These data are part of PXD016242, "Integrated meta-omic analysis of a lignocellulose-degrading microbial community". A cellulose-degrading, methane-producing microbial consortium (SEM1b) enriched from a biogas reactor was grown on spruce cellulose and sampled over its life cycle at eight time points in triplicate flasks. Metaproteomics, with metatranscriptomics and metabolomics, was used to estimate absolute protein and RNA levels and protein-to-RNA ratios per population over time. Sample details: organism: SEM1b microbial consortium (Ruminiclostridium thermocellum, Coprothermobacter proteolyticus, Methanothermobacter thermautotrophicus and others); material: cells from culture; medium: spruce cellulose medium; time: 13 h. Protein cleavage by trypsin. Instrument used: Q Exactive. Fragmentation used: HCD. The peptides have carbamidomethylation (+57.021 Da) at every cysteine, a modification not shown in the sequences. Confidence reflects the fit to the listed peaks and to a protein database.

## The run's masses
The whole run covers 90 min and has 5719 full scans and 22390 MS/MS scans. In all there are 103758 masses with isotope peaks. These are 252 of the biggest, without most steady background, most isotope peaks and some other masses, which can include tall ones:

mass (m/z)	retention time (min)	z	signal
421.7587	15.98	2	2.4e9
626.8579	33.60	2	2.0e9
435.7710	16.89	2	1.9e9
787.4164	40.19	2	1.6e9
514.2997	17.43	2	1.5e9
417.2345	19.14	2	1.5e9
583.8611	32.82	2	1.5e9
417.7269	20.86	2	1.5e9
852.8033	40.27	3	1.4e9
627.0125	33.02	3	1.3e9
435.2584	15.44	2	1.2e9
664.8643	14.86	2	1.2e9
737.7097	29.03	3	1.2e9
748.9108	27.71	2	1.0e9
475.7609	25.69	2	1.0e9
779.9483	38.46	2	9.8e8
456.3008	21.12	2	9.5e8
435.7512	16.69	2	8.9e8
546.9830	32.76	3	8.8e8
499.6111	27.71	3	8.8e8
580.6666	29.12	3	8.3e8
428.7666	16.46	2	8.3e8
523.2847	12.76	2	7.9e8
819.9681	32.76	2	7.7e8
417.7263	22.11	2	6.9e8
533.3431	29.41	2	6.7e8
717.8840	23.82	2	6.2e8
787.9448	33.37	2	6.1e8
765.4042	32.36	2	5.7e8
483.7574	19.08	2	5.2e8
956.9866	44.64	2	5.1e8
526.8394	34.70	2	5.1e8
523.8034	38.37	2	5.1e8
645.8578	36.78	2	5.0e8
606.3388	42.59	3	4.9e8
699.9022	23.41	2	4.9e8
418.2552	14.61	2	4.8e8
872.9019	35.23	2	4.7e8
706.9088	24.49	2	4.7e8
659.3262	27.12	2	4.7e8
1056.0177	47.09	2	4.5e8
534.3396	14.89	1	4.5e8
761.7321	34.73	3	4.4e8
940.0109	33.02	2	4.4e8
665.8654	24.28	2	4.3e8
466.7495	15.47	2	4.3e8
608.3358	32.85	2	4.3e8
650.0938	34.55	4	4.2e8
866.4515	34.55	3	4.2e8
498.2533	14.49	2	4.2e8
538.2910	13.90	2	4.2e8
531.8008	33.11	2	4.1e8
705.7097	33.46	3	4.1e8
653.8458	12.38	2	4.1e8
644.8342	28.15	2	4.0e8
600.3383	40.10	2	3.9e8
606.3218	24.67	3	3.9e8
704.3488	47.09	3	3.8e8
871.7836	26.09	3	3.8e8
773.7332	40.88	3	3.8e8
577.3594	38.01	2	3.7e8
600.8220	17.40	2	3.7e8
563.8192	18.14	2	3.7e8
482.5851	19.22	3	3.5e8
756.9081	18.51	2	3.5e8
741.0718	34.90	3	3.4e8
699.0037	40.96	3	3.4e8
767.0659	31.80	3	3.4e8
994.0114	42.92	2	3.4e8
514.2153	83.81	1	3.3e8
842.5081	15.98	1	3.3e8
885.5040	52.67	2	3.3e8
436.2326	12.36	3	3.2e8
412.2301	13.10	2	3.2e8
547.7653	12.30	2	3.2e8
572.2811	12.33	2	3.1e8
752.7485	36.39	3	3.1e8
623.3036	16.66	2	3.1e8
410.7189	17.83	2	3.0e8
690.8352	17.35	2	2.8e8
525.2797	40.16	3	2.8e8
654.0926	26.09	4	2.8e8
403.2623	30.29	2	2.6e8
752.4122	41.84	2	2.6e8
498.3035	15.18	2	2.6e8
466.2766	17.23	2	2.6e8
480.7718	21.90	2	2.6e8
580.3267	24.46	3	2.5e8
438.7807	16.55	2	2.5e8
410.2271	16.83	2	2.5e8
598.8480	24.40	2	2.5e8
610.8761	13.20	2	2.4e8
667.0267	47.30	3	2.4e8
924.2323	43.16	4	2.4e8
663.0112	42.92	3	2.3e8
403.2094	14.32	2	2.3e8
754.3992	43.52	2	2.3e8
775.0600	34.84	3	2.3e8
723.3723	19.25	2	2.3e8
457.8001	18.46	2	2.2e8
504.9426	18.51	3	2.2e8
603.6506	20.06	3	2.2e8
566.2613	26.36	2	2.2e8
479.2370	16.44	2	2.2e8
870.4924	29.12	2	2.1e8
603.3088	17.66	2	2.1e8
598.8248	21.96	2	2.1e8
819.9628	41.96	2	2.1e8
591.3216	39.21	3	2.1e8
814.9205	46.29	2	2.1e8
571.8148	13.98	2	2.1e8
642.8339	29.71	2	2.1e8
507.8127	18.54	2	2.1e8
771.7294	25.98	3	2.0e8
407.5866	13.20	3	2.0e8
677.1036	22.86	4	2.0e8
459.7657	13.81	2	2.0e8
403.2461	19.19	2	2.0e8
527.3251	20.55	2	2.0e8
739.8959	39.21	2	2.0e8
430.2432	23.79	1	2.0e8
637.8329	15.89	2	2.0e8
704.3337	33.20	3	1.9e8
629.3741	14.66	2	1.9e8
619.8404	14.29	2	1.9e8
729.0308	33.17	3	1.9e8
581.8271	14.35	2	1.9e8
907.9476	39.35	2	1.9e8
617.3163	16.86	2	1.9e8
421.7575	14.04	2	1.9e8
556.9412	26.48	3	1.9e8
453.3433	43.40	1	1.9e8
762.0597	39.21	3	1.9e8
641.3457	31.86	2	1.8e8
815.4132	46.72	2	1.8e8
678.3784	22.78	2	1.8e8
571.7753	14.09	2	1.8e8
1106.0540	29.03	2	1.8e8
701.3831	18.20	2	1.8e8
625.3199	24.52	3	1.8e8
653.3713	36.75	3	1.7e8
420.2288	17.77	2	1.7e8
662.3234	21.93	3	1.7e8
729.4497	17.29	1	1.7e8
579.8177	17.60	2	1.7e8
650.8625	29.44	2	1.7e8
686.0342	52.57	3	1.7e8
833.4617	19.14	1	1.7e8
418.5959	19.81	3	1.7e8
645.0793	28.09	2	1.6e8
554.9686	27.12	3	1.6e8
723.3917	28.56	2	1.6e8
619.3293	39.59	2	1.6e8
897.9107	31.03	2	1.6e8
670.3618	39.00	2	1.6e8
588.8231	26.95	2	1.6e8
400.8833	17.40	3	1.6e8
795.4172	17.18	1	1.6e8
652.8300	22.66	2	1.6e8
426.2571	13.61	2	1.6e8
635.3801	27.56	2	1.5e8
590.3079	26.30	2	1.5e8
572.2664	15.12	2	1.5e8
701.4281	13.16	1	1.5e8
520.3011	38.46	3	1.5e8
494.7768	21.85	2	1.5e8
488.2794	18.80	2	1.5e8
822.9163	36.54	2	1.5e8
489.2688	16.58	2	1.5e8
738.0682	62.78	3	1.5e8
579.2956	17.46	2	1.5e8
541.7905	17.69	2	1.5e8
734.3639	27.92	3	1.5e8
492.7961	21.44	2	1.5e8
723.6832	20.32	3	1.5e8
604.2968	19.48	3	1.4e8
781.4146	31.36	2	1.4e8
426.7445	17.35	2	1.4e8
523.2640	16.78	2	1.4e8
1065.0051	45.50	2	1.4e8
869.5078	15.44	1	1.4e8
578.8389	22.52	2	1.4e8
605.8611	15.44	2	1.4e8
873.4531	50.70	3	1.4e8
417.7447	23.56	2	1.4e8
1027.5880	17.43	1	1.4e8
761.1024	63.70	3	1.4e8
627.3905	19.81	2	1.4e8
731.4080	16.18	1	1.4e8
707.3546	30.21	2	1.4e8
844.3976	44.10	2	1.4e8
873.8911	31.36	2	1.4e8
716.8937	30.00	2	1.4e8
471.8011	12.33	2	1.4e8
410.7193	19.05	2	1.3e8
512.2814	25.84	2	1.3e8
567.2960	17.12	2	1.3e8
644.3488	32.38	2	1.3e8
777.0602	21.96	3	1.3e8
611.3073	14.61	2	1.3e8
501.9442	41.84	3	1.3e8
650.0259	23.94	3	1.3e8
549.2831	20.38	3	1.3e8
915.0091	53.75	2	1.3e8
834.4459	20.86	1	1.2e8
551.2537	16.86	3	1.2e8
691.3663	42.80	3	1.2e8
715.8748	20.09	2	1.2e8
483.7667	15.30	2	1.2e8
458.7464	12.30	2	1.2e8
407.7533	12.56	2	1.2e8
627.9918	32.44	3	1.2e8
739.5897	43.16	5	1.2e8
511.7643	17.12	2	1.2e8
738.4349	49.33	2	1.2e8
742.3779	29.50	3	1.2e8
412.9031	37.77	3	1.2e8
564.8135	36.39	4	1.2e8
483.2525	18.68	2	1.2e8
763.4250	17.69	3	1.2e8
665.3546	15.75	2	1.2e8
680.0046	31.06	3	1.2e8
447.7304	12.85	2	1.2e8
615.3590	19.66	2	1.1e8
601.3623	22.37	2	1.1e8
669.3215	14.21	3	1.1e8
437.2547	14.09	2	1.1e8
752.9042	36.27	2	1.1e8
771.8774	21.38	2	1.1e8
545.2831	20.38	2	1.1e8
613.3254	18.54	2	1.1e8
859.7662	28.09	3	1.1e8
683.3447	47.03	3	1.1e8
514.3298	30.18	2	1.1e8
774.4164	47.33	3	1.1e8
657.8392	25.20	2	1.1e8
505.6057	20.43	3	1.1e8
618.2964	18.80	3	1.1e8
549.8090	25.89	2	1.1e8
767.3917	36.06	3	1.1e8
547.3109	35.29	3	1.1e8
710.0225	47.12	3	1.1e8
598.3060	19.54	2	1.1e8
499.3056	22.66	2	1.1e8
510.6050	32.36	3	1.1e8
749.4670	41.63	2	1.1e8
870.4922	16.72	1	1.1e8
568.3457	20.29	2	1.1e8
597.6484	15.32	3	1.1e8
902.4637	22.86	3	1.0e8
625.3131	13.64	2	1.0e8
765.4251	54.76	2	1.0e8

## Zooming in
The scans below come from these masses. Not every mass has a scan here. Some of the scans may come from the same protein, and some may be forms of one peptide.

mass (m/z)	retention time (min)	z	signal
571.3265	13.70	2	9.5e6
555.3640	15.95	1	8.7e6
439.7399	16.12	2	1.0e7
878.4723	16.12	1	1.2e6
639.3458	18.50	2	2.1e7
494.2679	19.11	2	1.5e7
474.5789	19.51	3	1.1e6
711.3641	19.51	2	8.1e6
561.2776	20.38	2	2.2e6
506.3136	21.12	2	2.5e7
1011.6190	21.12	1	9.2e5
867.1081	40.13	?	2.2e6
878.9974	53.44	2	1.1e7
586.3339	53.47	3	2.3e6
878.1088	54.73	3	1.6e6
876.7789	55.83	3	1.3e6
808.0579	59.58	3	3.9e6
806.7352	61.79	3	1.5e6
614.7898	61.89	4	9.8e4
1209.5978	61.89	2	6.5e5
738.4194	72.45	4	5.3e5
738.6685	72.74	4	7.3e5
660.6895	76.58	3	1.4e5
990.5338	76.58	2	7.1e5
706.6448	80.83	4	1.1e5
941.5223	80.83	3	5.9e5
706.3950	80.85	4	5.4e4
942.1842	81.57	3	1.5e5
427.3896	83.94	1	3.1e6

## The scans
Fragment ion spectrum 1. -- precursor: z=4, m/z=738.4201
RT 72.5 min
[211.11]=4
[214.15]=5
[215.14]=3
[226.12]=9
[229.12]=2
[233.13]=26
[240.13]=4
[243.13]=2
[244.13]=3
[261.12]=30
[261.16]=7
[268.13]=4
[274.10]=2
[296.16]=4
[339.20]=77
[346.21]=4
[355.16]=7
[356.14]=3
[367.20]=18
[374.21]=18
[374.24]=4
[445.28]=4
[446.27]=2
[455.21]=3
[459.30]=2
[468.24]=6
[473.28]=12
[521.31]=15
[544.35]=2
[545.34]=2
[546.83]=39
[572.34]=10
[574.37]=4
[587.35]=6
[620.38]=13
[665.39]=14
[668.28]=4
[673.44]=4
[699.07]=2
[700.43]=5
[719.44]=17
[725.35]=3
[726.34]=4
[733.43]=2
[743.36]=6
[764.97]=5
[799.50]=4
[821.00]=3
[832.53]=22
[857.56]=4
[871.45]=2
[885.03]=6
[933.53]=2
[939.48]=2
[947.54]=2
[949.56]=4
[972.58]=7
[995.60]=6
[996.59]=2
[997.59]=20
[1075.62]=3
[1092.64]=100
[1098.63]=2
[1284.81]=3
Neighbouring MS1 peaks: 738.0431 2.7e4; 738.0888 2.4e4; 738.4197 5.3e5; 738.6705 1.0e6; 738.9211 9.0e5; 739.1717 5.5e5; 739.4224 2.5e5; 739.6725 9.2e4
Sequences that fit:
1) QIASDLDLTPQEIIEALKDALVSAIRK, probable, 90%
Fragment matches:
mz,ion
214.15,a2
296.16,b3-17
574.37,y5
665.39,y18^3
673.44,y6
699.07,y19^3
725.35,b7-18
743.36,b7
857.56,y8
885.03,y16^2
939.48,b9-18
972.58,y9
997.59,y18^2
1284.81,y12
Probable co-eluting peptide: QVGVPYIVVFLNK/2 at m/z 738.44, with y2 261.16, y3 374.24, y4 521.31, y5 620.38, y6 719.44, y7 832.53, y9 1092.64

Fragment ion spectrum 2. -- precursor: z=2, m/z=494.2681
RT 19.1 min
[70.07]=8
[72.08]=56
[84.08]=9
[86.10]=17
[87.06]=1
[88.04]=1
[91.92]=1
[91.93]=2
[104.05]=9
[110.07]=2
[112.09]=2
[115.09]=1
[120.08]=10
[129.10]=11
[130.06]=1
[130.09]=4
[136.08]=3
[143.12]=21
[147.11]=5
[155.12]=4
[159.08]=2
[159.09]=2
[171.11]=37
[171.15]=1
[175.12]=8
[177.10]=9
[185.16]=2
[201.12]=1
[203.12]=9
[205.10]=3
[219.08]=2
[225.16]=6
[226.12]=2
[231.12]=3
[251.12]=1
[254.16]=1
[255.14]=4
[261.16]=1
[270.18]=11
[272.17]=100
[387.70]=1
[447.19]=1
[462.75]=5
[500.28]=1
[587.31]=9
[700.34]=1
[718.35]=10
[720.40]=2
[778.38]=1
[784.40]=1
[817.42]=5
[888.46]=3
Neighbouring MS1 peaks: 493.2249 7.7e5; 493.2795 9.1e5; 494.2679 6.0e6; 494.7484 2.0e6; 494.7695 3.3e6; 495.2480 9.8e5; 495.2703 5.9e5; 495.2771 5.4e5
Sequences that fit:
1) VAVMSIDPR, secure, 99%
Fragment matches:
mz,ion
70.07,immonium P
72.08,immonium V
86.10,immonium L/I
88.04,immonium D
104.05,immonium M
112.09,immonium R-17
143.12,a2
171.11,b2
175.12,y1
201.12,internal SI
203.12,internal VM-28
219.08,internal MS
231.12,internal VM
254.16,y2-18
255.14,y2-17
270.18,b3
272.17,y2
447.19,internal MSID
500.28,y4
587.31,y5
700.34,y6-18
718.35,y6
817.42,y7
888.46,y8

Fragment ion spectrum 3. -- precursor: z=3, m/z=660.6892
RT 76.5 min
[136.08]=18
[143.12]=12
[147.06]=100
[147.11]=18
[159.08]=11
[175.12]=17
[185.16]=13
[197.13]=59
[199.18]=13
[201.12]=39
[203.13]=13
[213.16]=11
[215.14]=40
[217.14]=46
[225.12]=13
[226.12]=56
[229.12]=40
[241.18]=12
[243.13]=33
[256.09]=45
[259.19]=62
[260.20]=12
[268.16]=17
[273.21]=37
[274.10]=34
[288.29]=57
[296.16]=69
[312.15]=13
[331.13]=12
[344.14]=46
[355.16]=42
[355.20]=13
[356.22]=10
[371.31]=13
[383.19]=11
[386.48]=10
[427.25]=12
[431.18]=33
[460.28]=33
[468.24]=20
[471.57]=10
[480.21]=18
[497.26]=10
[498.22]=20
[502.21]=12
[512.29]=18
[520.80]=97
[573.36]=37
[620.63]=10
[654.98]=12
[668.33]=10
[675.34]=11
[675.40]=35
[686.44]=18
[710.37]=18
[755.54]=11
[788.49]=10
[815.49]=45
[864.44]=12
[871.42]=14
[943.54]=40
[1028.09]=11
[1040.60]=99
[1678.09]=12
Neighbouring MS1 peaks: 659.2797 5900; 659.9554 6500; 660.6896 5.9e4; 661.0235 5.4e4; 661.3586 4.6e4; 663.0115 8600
Sequences that fit:
1) (pyro)-QIASDLDLTPQEIIEALK, secure, 99%
Fragment matches:
mz,ion
147.11,y1
197.13,a2
225.12,b2
256.09,internal ASD-18
260.20,y2
268.16,a3
274.10,internal ASD
296.16,b3
344.14,internal DLD
355.16,internal PQE
355.20,a4
356.22,internal EII
383.19,b4
427.25,internal IIEA
431.18,internal SDLD
460.28,y4
468.24,internal PQEI
480.21,b5-18
498.22,b5
512.29,y9-17^2
520.80,y9^2
573.36,y5
686.44,y6
710.37,internal PQEIIE
815.49,y7
943.54,y8
1040.60,y9

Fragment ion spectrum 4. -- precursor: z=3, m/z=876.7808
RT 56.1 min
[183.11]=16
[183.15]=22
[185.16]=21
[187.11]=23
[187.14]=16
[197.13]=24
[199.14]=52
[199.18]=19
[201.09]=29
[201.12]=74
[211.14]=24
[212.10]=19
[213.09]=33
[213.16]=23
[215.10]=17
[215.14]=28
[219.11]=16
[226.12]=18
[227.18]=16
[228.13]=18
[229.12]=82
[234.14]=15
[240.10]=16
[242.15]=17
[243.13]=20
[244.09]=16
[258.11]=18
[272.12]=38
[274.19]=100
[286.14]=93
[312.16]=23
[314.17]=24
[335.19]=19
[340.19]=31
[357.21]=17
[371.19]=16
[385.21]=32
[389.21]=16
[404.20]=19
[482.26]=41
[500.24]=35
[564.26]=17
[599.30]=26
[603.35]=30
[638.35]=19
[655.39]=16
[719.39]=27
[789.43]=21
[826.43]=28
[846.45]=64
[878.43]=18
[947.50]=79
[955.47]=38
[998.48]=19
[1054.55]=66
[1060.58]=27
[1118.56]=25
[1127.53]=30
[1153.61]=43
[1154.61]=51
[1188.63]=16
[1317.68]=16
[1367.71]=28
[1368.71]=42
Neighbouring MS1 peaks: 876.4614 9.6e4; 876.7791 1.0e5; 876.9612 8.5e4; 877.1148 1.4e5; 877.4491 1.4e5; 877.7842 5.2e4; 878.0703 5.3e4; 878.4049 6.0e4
Sequences that fit:
1) VVVGEDGENVELAEQLTGWTIDVR, secure, 99%
Fragment matches:
mz,ion
199.14,b2
274.19,y2
286.14,internal VGE
314.17,internal ELA
371.19,internal EQL
385.21,internal VVGE
389.21,y3
599.30,b6
603.35,y5
789.43,y6
846.45,y7
947.50,y8
998.48,b10
1060.58,y9
1127.53,b11
1188.63,y10
1317.68,y11

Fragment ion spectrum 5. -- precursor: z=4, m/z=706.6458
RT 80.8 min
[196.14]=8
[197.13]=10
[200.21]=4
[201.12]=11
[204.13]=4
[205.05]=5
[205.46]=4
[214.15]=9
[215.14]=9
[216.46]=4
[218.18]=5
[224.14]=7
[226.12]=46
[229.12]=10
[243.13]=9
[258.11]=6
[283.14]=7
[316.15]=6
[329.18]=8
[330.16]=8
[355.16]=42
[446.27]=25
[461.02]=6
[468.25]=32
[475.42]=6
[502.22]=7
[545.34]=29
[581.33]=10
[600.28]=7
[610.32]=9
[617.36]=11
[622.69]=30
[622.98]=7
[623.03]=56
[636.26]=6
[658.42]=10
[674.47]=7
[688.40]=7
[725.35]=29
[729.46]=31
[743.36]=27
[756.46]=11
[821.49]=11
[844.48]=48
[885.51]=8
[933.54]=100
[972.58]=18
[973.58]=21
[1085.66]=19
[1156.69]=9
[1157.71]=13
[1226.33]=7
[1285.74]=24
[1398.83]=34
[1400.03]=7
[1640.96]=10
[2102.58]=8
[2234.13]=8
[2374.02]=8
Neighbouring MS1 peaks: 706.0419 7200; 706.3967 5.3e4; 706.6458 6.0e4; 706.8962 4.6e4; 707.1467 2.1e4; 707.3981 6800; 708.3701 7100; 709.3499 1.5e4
Sequences that fit:
1) QIASDLDLTPQEIIEALKDALVSAIR at M+1, secure, 99%
Fragment matches:
mz,ion
197.13,internal LT-18
201.12,internal DL-28
214.15,a2
215.14,internal LT
224.14,b2-18
226.12,internal PQ
229.12,internal DL
243.13,internal EI
258.11,internal QE
316.15,internal SDL
330.16,internal DLT
355.16,internal PQE
446.27,y4
468.25,internal PQEI
545.34,y5
581.33,internal PQEII
610.32,b6-18
622.69,y17^3
623.03,y17^3+i
658.42,y6
725.35,b7-18
729.46,y7
743.36,b7
756.46,y14^2
844.48,y8
933.54,y17^2
972.58,y9
973.58,y9+i
1085.66,y10
1156.69,y11
1285.74,y12
1398.83,y13
1640.96,y15

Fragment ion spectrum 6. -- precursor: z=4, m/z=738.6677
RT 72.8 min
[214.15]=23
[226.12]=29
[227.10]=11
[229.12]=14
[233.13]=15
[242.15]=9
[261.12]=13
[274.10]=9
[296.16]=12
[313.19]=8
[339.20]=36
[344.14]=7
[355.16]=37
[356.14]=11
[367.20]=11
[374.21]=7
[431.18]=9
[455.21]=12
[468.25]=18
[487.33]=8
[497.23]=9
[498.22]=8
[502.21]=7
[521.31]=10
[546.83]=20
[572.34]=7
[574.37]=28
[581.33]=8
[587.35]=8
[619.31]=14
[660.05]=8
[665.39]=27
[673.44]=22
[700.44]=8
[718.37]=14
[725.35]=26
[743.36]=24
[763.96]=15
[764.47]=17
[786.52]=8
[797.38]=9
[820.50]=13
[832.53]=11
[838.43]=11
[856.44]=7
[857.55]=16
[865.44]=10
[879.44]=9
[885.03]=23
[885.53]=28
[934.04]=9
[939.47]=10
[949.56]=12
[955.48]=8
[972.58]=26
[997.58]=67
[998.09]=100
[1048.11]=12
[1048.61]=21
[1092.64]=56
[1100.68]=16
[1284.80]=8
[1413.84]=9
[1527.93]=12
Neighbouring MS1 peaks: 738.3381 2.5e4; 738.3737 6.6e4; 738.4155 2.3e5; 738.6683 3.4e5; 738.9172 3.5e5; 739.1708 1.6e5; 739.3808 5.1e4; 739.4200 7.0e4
Sequences that fit:
1) QIASDLDLTPQEIIEALKDALVSAIRK at M+1, secure, 99%
Fragment matches:
mz,ion
214.15,a2
226.12,internal PQ
229.12,internal DL
242.15,b2
274.10,internal ASD
296.16,b3-17
313.19,b3
344.14,internal DLD
355.16,internal PQE
431.18,internal SDLD
468.25,internal PQEI
487.33,y4
497.23,b5-18
498.22,b5-17
574.37,y5
581.33,internal PQEII
665.39,y18^3
673.44,y6
725.35,b7-18
743.36,b7
763.96,y14^2
764.47,y14^2+i
786.52,y7
820.50,y15^2
838.43,b8-18
856.44,b8
857.55,y8
885.03,y16^2
885.53,y16^2+i
939.47,b9-18
972.58,y9
997.58,y18^2
998.09,y18^2+i
1048.11,y19^2
1048.61,y19^2+i
1100.68,y10
1284.80,y12
1413.84,y13

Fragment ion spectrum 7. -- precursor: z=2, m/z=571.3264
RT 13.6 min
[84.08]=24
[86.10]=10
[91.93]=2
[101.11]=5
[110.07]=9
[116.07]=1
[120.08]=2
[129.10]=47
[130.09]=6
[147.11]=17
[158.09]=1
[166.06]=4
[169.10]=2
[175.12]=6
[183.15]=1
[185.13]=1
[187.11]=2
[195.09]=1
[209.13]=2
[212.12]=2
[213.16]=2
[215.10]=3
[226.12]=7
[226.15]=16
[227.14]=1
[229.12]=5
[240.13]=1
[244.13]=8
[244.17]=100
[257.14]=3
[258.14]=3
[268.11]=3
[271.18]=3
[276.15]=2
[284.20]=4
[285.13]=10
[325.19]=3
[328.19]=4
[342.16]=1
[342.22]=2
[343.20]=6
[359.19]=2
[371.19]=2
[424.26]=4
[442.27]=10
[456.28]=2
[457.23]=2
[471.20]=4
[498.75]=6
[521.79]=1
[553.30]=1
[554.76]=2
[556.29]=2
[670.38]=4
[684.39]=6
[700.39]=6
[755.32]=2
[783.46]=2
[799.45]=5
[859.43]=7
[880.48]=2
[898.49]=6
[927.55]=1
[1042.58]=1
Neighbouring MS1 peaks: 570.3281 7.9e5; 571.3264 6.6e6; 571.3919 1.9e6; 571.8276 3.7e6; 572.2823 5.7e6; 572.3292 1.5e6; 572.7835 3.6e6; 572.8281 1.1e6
Sequences that fit:
1) VDKVEVLDPK, secure, 99%
Fragment matches:
mz,ion
84.08,immonium K-17
86.10,immonium L/I
101.11,immonium K
129.10,y1-18
130.09,y1-17
147.11,y1
187.11,a2
213.16,internal VL
215.10,b2
226.15,y2-18
227.14,y2-17
229.12,internal VE
244.13,internal DK
244.17,y2
325.19,b3-18
328.19,internal VEV
343.20,b3
359.19,y3
424.26,b4-18
442.27,b4
456.28,internal KVEV
457.23,internal EVLD
521.79,y9^2
553.30,b5-18
670.38,b6
700.39,y6
783.46,b7
799.45,y7
880.48,b8-18
898.49,b8
927.55,y8
1042.58,y9

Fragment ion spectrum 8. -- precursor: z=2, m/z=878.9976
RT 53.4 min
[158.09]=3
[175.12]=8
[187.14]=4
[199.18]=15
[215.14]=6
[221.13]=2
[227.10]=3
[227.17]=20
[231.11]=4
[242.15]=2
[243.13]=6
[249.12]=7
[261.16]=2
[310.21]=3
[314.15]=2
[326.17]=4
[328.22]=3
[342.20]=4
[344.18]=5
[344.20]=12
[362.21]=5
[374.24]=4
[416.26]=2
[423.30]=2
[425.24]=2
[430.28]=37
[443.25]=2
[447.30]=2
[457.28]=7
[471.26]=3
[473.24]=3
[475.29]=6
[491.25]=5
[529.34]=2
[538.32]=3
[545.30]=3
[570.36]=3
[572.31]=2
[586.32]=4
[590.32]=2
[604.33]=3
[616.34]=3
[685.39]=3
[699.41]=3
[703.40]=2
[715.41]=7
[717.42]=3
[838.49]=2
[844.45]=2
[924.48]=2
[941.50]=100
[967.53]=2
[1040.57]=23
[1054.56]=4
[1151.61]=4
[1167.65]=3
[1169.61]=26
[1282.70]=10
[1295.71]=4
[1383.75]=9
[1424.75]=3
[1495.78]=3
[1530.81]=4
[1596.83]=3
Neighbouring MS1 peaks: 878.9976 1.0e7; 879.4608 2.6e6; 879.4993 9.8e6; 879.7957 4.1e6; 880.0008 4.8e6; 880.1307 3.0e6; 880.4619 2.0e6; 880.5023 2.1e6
Sequences that fit:
1) LLFTLEVPEVADGVVR, secure, 99%
Fragment matches:
mz,ion
158.09,y1-17
175.12,y1
187.14,internal TL-28
199.18,a2
215.14,internal TL
221.13,internal FT-28
227.10,internal PE
227.17,b2
231.11,internal FT-18
243.13,internal LE
249.12,internal FT
261.16,internal LF
326.17,internal EVP
342.20,internal LEV
344.18,internal TLE
344.20,internal LFT-18
362.21,internal LFT
374.24,b3
425.24,internal VPEV
430.28,y4
443.25,internal TLEV
447.30,a4
457.28,b4-18
471.26,y9^2
475.29,b4
491.25,internal FTLE
545.30,y5
570.36,b5-18
616.34,y6
699.41,b6-18
715.41,y7
717.42,b6
844.45,y8
924.48,y9-17
941.50,y9
1040.57,y10
1151.61,y11-18
1169.61,y11
1282.70,y12
1383.75,y13
1530.81,y14

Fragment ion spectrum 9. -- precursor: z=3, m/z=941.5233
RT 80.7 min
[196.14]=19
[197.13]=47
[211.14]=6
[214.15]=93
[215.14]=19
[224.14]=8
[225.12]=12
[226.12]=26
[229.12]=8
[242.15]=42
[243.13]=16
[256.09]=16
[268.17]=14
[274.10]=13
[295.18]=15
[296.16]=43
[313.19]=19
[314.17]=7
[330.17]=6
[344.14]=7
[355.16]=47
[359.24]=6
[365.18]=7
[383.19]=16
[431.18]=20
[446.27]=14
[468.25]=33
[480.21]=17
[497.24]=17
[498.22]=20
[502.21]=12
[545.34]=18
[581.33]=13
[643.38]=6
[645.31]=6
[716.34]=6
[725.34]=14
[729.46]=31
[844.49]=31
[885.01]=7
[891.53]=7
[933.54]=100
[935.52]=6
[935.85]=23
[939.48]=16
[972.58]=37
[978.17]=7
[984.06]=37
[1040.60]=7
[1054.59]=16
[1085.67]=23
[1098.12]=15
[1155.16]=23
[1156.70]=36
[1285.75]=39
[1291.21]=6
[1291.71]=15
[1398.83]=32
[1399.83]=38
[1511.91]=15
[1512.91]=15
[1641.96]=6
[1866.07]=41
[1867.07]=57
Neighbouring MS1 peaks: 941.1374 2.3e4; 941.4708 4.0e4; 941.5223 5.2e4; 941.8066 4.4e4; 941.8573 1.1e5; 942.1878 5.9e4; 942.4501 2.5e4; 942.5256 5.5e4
Against scan 1, this peptide measures about 128.10 Da lighter. Moved by the same mass: scan 1's y5 to 446.27 (y4 here), y6 to 545.34 (y5 here), y8 to 729.46 (y7 here), y9 to 844.49 (y8 here), y12 to 1156.70 (y11 here).
Sequences that fit:
1) QIASDLDLTPQEIIEALKDALVSAIR, secure, 99%
Fragment matches:
mz,ion
197.13,internal LT-18
214.15,a2
215.14,internal LT
224.14,b2-18
225.12,b2-17
226.12,internal PQ
229.12,internal DL
242.15,b2
243.13,internal EI
256.09,internal ASD-18
274.10,internal ASD
295.18,b3-18
296.16,b3-17
313.19,b3
314.17,internal IEA
330.17,internal DLT
344.14,internal DLD
355.16,internal PQE
359.24,y3
383.19,b4-17
431.18,internal SDLD
446.27,y4
468.25,internal PQEI
497.24,b5-18
498.22,b5-17
545.34,y5
581.33,internal PQEII
643.38,y12^2
725.34,b7-18
729.46,y7
844.49,y8
885.01,y16^2
933.54,y17^2
935.52,precursor-18^3
935.85,precursor-17^3
939.48,b9-18
972.58,y9
984.06,y18^2
1040.60,y19^2
1085.67,y10
1098.12,y20^2
1156.70,y11
1285.75,y12
1291.21,y24^2
1291.71,y24^2+i
1398.83,y13
1399.83,y13+i
1511.91,y14
1512.91,y14+i
1866.07,y17
1867.07,y17+i

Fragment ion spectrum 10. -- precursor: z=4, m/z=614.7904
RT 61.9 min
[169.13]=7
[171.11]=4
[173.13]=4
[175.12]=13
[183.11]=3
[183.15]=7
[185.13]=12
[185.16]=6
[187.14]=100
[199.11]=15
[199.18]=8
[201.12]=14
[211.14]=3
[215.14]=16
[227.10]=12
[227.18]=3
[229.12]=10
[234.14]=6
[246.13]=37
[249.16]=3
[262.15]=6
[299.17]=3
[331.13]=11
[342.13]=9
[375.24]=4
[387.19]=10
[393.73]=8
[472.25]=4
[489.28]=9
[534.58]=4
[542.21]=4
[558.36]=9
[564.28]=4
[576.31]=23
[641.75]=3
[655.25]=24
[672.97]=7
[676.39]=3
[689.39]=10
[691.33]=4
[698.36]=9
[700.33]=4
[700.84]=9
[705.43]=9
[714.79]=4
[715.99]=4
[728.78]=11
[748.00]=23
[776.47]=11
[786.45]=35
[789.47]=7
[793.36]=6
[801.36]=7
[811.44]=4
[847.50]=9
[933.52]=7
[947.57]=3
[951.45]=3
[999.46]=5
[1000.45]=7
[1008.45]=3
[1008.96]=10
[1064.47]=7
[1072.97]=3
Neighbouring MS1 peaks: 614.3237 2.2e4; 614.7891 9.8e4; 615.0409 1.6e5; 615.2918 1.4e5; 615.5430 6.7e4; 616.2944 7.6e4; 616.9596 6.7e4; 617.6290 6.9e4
Sequences that fit:
1) TIPEDEAVSDWIEFPLSNLSR and a potassium ion in place of a proton (+37.956 Da), position not fixed by the fragments, probable, 90%
Fragment matches:
mz,ion
171.11,internal AV
173.13,internal LS-28
175.12,y1
183.11,internal LS-18
183.15,internal IP-28
187.14,a2
199.11,internal PE-28
201.12,internal LS
211.14,internal IP
215.14,b2
227.10,internal PE
262.15,y2
342.13,internal PED
375.24,y3
393.73,y7^2
472.25,y4-17
489.28,y4
542.21,internal PEDEA
576.31,y5
689.39,y6
786.45,y7
801.36,y13^2
933.52,y8
999.46,y17-18^2
1008.45,y17^2
1064.47,y18-17^2
1072.97,y18^2

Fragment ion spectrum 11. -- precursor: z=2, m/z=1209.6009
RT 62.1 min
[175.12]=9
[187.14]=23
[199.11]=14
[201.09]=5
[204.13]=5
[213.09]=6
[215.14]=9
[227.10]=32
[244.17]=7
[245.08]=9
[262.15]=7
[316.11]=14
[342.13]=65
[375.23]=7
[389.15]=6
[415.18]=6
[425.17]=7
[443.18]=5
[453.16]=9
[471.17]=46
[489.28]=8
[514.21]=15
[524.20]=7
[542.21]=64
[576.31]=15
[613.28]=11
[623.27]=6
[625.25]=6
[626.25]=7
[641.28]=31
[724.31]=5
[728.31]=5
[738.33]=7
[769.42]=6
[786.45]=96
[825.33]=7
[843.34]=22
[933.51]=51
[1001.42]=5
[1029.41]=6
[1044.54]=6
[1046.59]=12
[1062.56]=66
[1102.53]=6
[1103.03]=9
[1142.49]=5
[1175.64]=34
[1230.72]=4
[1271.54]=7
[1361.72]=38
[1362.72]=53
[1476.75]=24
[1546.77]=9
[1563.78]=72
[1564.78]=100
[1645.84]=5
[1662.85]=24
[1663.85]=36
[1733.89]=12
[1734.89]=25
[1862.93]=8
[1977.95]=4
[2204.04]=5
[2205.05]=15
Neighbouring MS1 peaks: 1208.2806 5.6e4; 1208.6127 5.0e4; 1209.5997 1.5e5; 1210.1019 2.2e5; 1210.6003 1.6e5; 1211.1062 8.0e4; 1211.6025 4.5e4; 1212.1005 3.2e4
Relative to scan 10, this peptide measures about 37.95 Da lighter. Recurring here: scan 10's b2, y1, y2, y3, y4, y5, y7 and y8.
Sequences that fit:
1) TIPEDEAVSDWIEFPLSNLSR, secure, 99%
Fragment matches:
mz,ion
175.12,y1
187.14,a2
199.11,internal PE-28
201.09,internal EA
215.14,b2
227.10,internal PE
245.08,internal ED
262.15,y2
316.11,internal DEA
342.13,internal PED
375.23,y3
389.15,internal SDW
415.18,internal DEAV
471.17,internal PEDE
489.28,y4
542.21,internal PEDEA
576.31,y5
641.28,internal PEDEAV
738.33,b7-18
769.42,y7-17
786.45,y7
933.51,y8
1044.54,y9-18
1062.56,y9
1102.53,y19^2
1103.03,y19^2+i
1175.64,y10
1361.72,y11
1362.72,y11+i
1476.75,y12
1563.78,y13
1564.78,y13+i
1662.85,y14
1663.85,y14+i
1733.89,y15
1862.93,y16
1977.95,y17
2204.04,y19

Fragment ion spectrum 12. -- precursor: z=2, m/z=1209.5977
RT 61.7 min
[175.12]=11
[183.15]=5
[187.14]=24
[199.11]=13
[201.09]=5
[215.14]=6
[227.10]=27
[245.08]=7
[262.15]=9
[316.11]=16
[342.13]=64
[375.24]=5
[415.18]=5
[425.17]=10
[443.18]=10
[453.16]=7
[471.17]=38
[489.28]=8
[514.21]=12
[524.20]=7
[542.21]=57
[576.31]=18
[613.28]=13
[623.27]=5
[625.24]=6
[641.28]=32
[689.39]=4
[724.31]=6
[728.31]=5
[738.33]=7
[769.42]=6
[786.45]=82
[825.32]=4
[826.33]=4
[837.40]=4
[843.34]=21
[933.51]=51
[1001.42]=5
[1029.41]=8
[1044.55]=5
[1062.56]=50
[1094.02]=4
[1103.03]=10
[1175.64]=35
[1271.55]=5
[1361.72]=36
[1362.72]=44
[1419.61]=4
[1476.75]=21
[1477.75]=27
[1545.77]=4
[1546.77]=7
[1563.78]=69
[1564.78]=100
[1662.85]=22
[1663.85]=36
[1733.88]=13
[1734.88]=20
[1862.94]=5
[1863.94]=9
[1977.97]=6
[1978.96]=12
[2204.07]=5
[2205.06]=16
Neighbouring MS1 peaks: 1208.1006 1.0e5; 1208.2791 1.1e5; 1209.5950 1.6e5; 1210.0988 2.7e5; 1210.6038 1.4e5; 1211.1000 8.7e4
Same precursor as scan 11 and at about the same time. Recurring here: that scan's y10, y11, y12, y13, y14, y15, y16 and y17.
Sequences that fit:
1) TIPEDEAVSDWIEFPLSNLSR, secure, 99%
Fragment matches:
mz,ion
175.12,y1
187.14,a2
199.11,internal PE-28
201.09,internal EA
215.14,b2
227.10,internal PE
245.08,internal ED
262.15,y2
316.11,internal DEA
342.13,internal PED
375.24,y3
415.18,internal DEAV
471.17,internal PEDE
489.28,y4
542.21,internal PEDEA
576.31,y5
641.28,internal PEDEAV
689.39,y6
738.33,b7-18
769.42,y7-17
786.45,y7
837.40,b8-18
933.51,y8
1044.55,y9-18
1062.56,y9
1094.02,y19-17^2
1175.64,y10
1361.72,y11
1362.72,y11+i
1476.75,y12
1477.75,y12+i
1545.77,y13-18
1546.77,y13-18+i
1563.78,y13
1564.78,y13+i
1662.85,y14
1663.85,y14+i
1733.88,y15
1734.88,y15+i
1862.94,y16
1863.94,y16+i
1977.97,y17
1978.96,y17+i

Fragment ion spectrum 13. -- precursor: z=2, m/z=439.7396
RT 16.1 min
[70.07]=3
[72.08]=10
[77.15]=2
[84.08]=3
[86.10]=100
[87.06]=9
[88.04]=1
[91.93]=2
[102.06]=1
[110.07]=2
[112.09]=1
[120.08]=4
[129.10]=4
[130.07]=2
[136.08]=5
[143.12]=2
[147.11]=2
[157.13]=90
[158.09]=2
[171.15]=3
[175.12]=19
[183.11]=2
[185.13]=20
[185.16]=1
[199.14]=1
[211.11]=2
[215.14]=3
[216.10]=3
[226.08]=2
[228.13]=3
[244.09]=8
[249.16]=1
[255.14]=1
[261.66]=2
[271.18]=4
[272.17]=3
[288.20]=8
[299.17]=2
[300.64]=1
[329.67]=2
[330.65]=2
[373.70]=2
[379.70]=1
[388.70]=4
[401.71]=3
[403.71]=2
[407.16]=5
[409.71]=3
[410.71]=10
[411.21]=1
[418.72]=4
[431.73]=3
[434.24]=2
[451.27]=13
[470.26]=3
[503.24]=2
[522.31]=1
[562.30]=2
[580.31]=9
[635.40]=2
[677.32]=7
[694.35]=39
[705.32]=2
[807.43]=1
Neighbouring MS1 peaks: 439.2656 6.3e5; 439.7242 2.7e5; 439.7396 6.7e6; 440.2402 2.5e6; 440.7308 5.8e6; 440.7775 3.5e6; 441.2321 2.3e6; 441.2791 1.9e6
Sequences that fit:
1) ALNEYIR, secure, 99%
Fragment matches:
mz,ion
86.10,immonium L/I
87.06,immonium N
102.06,immonium E
112.09,immonium R-17
136.08,immonium Y
157.13,a2
158.09,y1-17
175.12,y1
185.13,b2
216.10,internal NE-28
226.08,internal NE-18
228.13,internal LN
244.09,internal NE
271.18,a3
288.20,y2
299.17,b3
407.16,internal NEY
434.24,y3-17
451.27,y3
562.30,y4-18
580.31,y4
677.32,y5-17
694.35,y5
807.43,y6

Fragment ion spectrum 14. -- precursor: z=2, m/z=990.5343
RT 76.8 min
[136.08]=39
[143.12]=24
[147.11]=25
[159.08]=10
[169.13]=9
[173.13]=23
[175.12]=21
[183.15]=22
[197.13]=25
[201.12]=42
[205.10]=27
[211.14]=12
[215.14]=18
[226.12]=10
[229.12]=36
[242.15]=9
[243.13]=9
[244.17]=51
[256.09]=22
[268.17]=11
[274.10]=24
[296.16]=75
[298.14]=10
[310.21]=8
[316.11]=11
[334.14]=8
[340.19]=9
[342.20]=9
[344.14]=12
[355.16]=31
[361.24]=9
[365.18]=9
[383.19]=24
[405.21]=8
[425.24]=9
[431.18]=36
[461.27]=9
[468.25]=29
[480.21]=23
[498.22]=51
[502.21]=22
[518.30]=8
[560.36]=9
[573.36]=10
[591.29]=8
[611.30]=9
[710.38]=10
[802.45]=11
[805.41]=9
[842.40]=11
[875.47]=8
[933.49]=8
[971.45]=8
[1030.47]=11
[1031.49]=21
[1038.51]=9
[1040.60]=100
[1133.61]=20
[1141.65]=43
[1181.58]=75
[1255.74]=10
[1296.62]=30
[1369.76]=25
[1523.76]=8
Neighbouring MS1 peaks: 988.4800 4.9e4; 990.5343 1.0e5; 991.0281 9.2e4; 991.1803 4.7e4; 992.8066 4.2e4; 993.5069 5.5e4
Same neutral mass as scan 3, in a different charge state and at about the same time. Shared peaks include that scan's b3, b4, b5, y1, y5 and y9.
Sequences that fit:
1) (pyro)-QIASDLDLTPQEIIEALK, probable, 90%
Fragment matches:
mz,ion
147.11,y1
197.13,a2
256.09,internal ASD-18
268.17,a3
274.10,internal ASD
296.16,b3
342.20,internal LDL
344.14,internal DLD
355.16,internal PQE
365.18,b4-18
383.19,b4
431.18,internal SDLD
468.25,internal PQEI
480.21,b5-18
498.22,b5
573.36,y5
611.30,b6
710.38,internal PQEIIE
1040.60,y9
1141.65,y10
1369.76,y12

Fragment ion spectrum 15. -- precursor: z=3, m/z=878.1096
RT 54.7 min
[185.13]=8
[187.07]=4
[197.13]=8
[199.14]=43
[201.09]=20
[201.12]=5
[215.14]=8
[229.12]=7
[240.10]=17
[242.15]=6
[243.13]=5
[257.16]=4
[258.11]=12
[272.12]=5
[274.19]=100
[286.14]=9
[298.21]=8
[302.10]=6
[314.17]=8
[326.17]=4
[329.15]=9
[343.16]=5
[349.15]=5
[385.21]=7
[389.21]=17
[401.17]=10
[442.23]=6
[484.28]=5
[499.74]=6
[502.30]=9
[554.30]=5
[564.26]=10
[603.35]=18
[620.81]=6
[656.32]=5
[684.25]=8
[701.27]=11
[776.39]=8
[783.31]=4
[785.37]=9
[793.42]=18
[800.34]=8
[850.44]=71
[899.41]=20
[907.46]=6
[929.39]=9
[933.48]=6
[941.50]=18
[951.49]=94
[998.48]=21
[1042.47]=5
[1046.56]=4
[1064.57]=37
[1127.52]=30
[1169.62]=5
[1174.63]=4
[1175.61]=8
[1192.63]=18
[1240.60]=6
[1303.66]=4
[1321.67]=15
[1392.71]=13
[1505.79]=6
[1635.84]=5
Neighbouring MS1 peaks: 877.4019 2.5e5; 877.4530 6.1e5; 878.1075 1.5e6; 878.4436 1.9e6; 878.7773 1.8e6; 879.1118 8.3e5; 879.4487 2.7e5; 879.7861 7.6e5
Compared with scan 4, this peptide measures about 3.99 Da heavier. Recurring here: that scan's b2, b10, b11, y2, y3 and y5. Shifted by that mass: that scan's y6 to 793.42, y7 to 850.44, y8 to 951.49, y9 to 1064.57, y10 to 1192.63.
Sequences that fit:
1) VVVGEDGENVELAEQLTGW(kyn)TIDVR, probable, 90%
Fragment matches:
mz,ion
185.13,internal LA
187.07,internal GE
197.13,internal LT-18
199.14,b2
201.09,internal AE
201.12,internal VE-28
215.14,internal LT
229.12,internal VE
240.10,internal EQ-18
242.15,internal QL
243.13,internal EL
257.16,y2-17
258.11,internal EQ
274.19,y2
286.14,internal VGE
298.21,b3
302.10,internal GED
314.17,internal ELA
329.15,internal AEQ
343.16,internal ENV
349.15,internal TGW(kyn)
385.21,internal VVGE
389.21,y3
401.17,internal VGED
442.23,internal LAEQ
484.28,b5
502.30,y4
603.35,y5
656.32,b7
776.39,y6-17
785.37,b8
793.42,y6
850.44,y7
899.41,b9
933.48,y8-18
951.49,y8
998.48,b10
1046.56,y9-18
1064.57,y9
1127.52,b11
1174.63,y10-18
1175.61,y10-17
1192.63,y10
1240.60,b12
1303.66,y11-18
1321.67,y11
1392.71,y12
1505.79,y13

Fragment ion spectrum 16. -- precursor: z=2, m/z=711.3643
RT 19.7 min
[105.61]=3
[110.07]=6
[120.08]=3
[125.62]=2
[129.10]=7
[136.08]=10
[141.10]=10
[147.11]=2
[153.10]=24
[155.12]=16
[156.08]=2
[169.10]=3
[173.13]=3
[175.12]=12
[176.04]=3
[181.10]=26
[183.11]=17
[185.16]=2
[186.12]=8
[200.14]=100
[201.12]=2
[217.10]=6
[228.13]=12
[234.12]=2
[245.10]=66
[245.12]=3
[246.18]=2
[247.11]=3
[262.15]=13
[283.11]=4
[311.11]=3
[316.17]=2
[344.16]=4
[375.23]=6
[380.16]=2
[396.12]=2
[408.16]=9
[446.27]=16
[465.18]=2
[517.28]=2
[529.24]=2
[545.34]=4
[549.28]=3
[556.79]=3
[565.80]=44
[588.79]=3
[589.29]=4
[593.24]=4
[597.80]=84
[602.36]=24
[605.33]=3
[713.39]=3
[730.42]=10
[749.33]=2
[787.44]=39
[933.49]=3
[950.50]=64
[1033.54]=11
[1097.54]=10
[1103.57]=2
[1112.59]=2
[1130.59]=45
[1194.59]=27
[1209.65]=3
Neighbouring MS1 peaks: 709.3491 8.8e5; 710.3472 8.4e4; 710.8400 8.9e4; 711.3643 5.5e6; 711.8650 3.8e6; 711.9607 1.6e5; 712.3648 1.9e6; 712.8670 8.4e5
Sequences that fit:
1) NIPM(ox)YGQGVALSR, secure, 99%
Fragment matches:
mz,ion
136.08,immonium Y
173.13,internal LS-28
175.12,y1
183.11,internal LS-18
200.14,a2
201.12,internal LS
217.10,internal PM(ox)-28
228.13,b2
245.10,internal PM(ox)
245.12,y2-17
262.15,y2
283.11,internal M(ox)Y-28
311.11,internal M(ox)Y
375.23,y3
408.16,internal PM(ox)Y
446.27,y4
465.18,internal PM(ox)YG
517.28,y10-64^2
545.34,y5
549.28,y10^2
565.80,y11-64^2
588.79,y11-18^2
589.29,y11-17^2
593.24,internal PM(ox)YGQ
597.80,y11^2
602.36,y6
713.39,y7-17
730.42,y7
787.44,y8
950.50,y9
1033.54,y10-64
1097.54,y10
1130.59,y11-64
1194.59,y11

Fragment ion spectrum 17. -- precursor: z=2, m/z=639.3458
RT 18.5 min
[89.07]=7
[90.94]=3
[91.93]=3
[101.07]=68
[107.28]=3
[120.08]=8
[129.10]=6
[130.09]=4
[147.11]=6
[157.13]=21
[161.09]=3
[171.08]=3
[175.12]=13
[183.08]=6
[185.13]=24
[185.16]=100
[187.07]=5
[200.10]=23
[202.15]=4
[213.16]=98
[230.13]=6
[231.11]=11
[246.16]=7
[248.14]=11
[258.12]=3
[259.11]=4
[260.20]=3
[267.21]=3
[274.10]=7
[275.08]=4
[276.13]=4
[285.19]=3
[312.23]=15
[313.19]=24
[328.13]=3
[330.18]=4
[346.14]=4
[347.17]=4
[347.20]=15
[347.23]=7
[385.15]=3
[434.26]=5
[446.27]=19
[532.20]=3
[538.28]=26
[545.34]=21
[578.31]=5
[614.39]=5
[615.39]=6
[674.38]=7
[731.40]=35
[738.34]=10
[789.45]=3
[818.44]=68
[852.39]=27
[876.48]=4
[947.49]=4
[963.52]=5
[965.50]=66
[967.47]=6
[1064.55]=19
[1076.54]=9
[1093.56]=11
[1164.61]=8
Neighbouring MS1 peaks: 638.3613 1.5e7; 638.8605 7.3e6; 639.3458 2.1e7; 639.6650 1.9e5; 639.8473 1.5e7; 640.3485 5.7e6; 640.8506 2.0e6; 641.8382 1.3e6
Sequences that fit:
1) IAQFSGEVVTAR, secure, 99%
Fragment matches:
mz,ion
101.07,immonium Q
120.08,immonium F
157.13,a2
175.12,y1
185.13,b2
187.07,internal GE
200.10,internal AQ
246.16,y2
248.14,internal QF-28
274.10,internal SGE
276.13,internal QF
285.19,a3
313.19,b3
330.18,y3-17
347.17,internal AQF
347.20,y3
446.27,y4
538.28,y10-18^2
545.34,y5
674.38,y6
731.40,y7
818.44,y8
947.49,y9-18
965.50,y9
1076.54,y10-17
1093.56,y10
1164.61,y11
Probable co-eluting peptide: VLVINCGSSSLK/2 at m/z 638.85, with y1 147.11, b2 213.16, y2 260.20, b3 312.23, y3 347.23, y4 434.26, y6 578.31, y7 738.34, y8 852.39

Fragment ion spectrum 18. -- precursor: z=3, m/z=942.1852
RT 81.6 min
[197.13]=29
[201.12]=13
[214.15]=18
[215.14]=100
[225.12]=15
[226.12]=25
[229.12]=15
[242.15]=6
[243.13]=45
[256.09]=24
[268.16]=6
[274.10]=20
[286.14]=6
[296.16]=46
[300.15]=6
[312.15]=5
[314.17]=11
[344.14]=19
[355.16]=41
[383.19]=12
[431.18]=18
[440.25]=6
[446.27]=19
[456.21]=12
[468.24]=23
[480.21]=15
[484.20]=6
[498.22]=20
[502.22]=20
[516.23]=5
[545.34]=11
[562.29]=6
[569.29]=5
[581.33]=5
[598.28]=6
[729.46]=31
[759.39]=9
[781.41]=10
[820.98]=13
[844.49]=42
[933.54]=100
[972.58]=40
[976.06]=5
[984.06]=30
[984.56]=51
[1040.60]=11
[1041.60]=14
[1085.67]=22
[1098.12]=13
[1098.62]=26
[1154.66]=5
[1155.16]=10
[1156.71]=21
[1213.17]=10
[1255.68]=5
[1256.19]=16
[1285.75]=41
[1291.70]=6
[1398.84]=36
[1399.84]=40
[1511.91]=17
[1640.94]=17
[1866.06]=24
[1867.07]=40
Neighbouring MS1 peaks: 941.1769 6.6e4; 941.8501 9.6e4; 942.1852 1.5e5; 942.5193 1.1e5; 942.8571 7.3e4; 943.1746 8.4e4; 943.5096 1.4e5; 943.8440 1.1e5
Sequences that fit:
1) Q(deam)IASDLDLTPQEIIEALKDALVSAIR at M+1, probable, 90%
Fragment matches:
mz,ion
201.12,internal DL-28
215.14,a2
225.12,b2-18
226.12,internal PQ
229.12,internal DL
243.13,b2
256.09,internal ASD-18
274.10,internal ASD
296.16,b3-18
300.15,internal DAL
314.17,b3
344.14,internal DLD
355.16,internal PQE
383.19,b4-18
431.18,internal SDLD
440.25,internal LTPQ
446.27,y4
456.21,internal TPQE
468.24,internal PQEI
498.22,b5-18
516.23,b5
545.34,y5
581.33,internal PQEII
729.46,y7
820.98,y15^2
844.49,y8
933.54,y17^2
972.58,y9
984.06,y18^2
984.56,y18^2+i
1040.60,y19^2
1085.67,y10
1098.12,y20^2
1098.62,y20^2+i
1154.66,y21^2
1155.16,y21^2+i
1156.71,y11
1255.68,y23^2
1256.19,y23^2+i
1285.75,y12
1398.84,y13
1399.84,y13+i
1511.91,y14
1640.94,y15
1866.06,y17
1867.07,y17+i

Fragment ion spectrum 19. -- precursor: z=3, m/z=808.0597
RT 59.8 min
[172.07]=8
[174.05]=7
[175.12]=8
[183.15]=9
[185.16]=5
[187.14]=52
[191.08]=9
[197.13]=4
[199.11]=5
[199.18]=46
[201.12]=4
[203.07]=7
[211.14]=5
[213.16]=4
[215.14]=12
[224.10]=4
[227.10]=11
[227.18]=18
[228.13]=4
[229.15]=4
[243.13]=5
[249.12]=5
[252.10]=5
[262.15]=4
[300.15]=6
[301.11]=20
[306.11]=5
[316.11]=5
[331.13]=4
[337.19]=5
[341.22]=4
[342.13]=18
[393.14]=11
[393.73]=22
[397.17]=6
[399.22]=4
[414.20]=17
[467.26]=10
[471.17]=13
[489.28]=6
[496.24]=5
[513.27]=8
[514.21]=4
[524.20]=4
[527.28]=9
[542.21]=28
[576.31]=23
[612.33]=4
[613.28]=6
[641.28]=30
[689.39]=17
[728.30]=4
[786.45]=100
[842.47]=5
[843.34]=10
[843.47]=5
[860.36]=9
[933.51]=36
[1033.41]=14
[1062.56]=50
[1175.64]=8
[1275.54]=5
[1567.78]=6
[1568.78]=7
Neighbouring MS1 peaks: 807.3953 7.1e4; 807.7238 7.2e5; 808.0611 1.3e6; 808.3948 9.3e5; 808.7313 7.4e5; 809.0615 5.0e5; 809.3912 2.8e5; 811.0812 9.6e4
Against scan 11, this peptide measures about 3.97 Da heavier. Recurring here: that scan's y1, y2, y4, y5, y7, y8, y9 and y10. Shifted by that mass: scan 11's y13 to 1567.78.
Sequences that fit:
1) TIPEDEAVSDW(kyn)IEFPLSNLSR, probable, 85%
Fragment matches:
mz,ion
175.12,y1
183.15,internal IP-28
187.14,a2
197.13,b2-18
199.11,internal PE-28
201.12,internal LS
203.07,internal SD
211.14,internal IP
215.14,b2
227.10,internal PE
228.13,internal NL
243.13,internal IE
262.15,y2
300.15,internal EAV
306.11,internal DW(kyn)
316.11,internal DEA
342.13,internal PED
393.14,internal SDW(kyn)
393.73,y7^2
467.26,y8^2
471.17,internal PEDE
489.28,y4
542.21,internal PEDEA
576.31,y5
612.33,internal PLSNLS
641.28,internal PEDEAV
689.39,y6
786.45,y7
933.51,y8
1062.56,y9
1175.64,y10
1567.78,y13
1568.78,y13+i

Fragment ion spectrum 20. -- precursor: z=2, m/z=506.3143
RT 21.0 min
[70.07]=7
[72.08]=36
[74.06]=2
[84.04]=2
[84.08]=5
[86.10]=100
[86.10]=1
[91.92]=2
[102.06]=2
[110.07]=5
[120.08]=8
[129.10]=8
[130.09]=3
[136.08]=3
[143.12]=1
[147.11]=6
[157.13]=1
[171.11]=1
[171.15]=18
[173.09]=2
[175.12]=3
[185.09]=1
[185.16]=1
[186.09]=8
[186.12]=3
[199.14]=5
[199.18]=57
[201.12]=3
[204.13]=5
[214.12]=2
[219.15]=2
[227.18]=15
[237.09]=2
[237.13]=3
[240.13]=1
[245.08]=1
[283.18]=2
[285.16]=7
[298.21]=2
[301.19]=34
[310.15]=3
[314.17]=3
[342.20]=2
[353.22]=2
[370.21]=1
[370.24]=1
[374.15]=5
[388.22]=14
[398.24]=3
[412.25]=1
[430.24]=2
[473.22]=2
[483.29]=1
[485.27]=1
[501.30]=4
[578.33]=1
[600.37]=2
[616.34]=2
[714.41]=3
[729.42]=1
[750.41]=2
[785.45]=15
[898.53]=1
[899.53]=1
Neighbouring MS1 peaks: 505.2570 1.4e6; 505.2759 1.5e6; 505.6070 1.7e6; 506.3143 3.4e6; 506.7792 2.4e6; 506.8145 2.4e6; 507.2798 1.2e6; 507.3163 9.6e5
Sequences that fit:
1) LIANVLSPGK, secure, 99%
Fragment matches:
mz,ion
70.07,immonium P
72.08,immonium V
84.08,immonium K-17
86.10,immonium L/I
129.10,y1-18
130.09,y1-17
147.11,y1
185.09,internal SP
186.09,internal AN
186.12,y2-18
199.18,a2
201.12,internal LS
204.13,y2
214.12,internal NV
227.18,b2
283.18,y3-18
285.16,internal ANV
298.21,b3
301.19,y3
370.21,y4-18
388.22,y4
398.24,internal IANV
412.25,b4
483.29,y5-18
501.30,y5
600.37,y6
714.41,y7
785.45,y8
898.53,y9

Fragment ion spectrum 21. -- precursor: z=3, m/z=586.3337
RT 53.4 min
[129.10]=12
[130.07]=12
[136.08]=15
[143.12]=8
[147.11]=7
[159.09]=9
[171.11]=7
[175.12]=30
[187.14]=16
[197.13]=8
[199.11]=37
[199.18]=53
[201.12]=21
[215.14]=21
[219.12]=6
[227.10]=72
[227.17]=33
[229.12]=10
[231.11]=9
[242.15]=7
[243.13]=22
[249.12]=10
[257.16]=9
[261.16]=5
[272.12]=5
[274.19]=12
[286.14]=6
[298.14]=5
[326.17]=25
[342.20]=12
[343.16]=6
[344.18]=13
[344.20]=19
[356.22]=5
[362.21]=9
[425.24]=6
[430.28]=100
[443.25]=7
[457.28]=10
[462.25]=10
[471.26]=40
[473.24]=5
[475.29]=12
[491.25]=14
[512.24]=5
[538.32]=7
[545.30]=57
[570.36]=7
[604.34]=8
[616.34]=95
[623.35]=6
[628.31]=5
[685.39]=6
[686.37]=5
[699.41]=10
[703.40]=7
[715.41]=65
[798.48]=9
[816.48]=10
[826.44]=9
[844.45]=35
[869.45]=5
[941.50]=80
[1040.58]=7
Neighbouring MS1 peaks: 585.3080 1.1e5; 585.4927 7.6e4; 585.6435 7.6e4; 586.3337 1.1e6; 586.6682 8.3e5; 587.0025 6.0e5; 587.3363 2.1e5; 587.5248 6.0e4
Same neutral mass as scan 8, at another charge and at about the same time. Recurring here: scan 8's y4, y5, y6, y7, y8, y9, y9^2 and y10.
Sequences that fit:
1) LLFTLEVPEVADGVVR, secure, 99%
Fragment matches:
mz,ion
143.12,internal VA-28
171.11,internal VA
175.12,y1
187.14,internal TL-28
197.13,internal VP
199.11,internal PE-28
199.18,a2
201.12,internal EV-28
215.14,internal TL
227.10,internal PE
227.17,b2
229.12,internal EV
231.11,internal FT-18
243.13,internal LE
249.12,internal FT
257.16,y2-17
261.16,internal LF
272.12,internal DGV
274.19,y2
286.14,internal VAD
326.17,internal EVP
342.20,internal LEV
343.16,internal VADG
344.18,internal TLE
344.20,internal LFT-18
362.21,internal LFT
425.24,internal VPEV
430.28,y4
443.25,internal TLEV
457.28,b4-18
462.25,y9-18^2
471.26,y9^2
475.29,b4
491.25,internal FTLE
512.24,internal PEVAD
545.30,y5
570.36,b5-18
616.34,y6
699.41,b6-18
715.41,y7
798.48,b7-18
816.48,b7
826.44,y8-18
844.45,y8
941.50,y9
1040.58,y10

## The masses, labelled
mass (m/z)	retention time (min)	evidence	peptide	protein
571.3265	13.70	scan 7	VDKVEVLDPK	nusA
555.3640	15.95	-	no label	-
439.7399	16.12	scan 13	ALNEYIR	nusA
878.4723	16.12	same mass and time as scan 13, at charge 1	ALNEYIR	nusA
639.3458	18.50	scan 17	IAQFSGEVVTAR	nusA
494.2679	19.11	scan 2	VAVMSIDPR	nusA
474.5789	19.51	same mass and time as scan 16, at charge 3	NIPM(ox)YGQGVALSR	nusA
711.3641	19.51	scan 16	NIPM(ox)YGQGVALSR	nusA
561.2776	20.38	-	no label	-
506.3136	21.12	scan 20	LIANVLSPGK	nusA
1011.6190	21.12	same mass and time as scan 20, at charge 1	LIANVLSPGK	nusA
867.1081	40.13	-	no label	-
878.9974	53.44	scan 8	LLFTLEVPEVADGVVR	nusA
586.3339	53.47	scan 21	LLFTLEVPEVADGVVR	nusA
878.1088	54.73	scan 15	VVVGEDGENVELAEQLTGW(kyn)TIDVR	nusA
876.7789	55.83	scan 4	VVVGEDGENVELAEQLTGWTIDVR	nusA
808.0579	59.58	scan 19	TIPEDEAVSDW(kyn)IEFPLSNLSR	nusA
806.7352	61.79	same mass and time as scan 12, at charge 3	TIPEDEAVSDWIEFPLSNLSR	nusA
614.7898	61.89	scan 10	TIPEDEAVSDWIEFPLSNLSR and a potassium ion in place of a proton (+37.956 Da), position not fixed by the fragments	nusA
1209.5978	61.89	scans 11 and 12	TIPEDEAVSDWIEFPLSNLSR	nusA
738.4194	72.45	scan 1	QIASDLDLTPQEIIEALKDALVSAIRK	nusA
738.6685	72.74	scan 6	QIASDLDLTPQEIIEALKDALVSAIRK at M+1	nusA
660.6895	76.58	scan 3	(pyro)-QIASDLDLTPQEIIEALK	nusA
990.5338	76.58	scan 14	(pyro)-QIASDLDLTPQEIIEALK	nusA
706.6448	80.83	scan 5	QIASDLDLTPQEIIEALKDALVSAIR at M+1	nusA
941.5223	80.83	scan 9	QIASDLDLTPQEIIEALKDALVSAIR	nusA
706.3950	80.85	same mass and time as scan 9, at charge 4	QIASDLDLTPQEIIEALKDALVSAIR	nusA
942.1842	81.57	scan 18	Q(deam)IASDLDLTPQEIIEALKDALVSAIR at M+1	nusA
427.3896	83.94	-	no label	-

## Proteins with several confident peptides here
- Scans 1, 2, 3, 4, 5, 6, 7, 8, 9, 10, 11, 12, 13, 14, 15, 16, 17, 18, 19, 20 and 21: 12 peptides of Transcription termination/antitermination protein NusA (nusA, B5Y929, Coprothermobacter proteolyticus). These scans cover residues 12-45, 78-98, 124-135, 183-195, 203-218, 232-240, 279-298 and 313-336 of its 343 residues.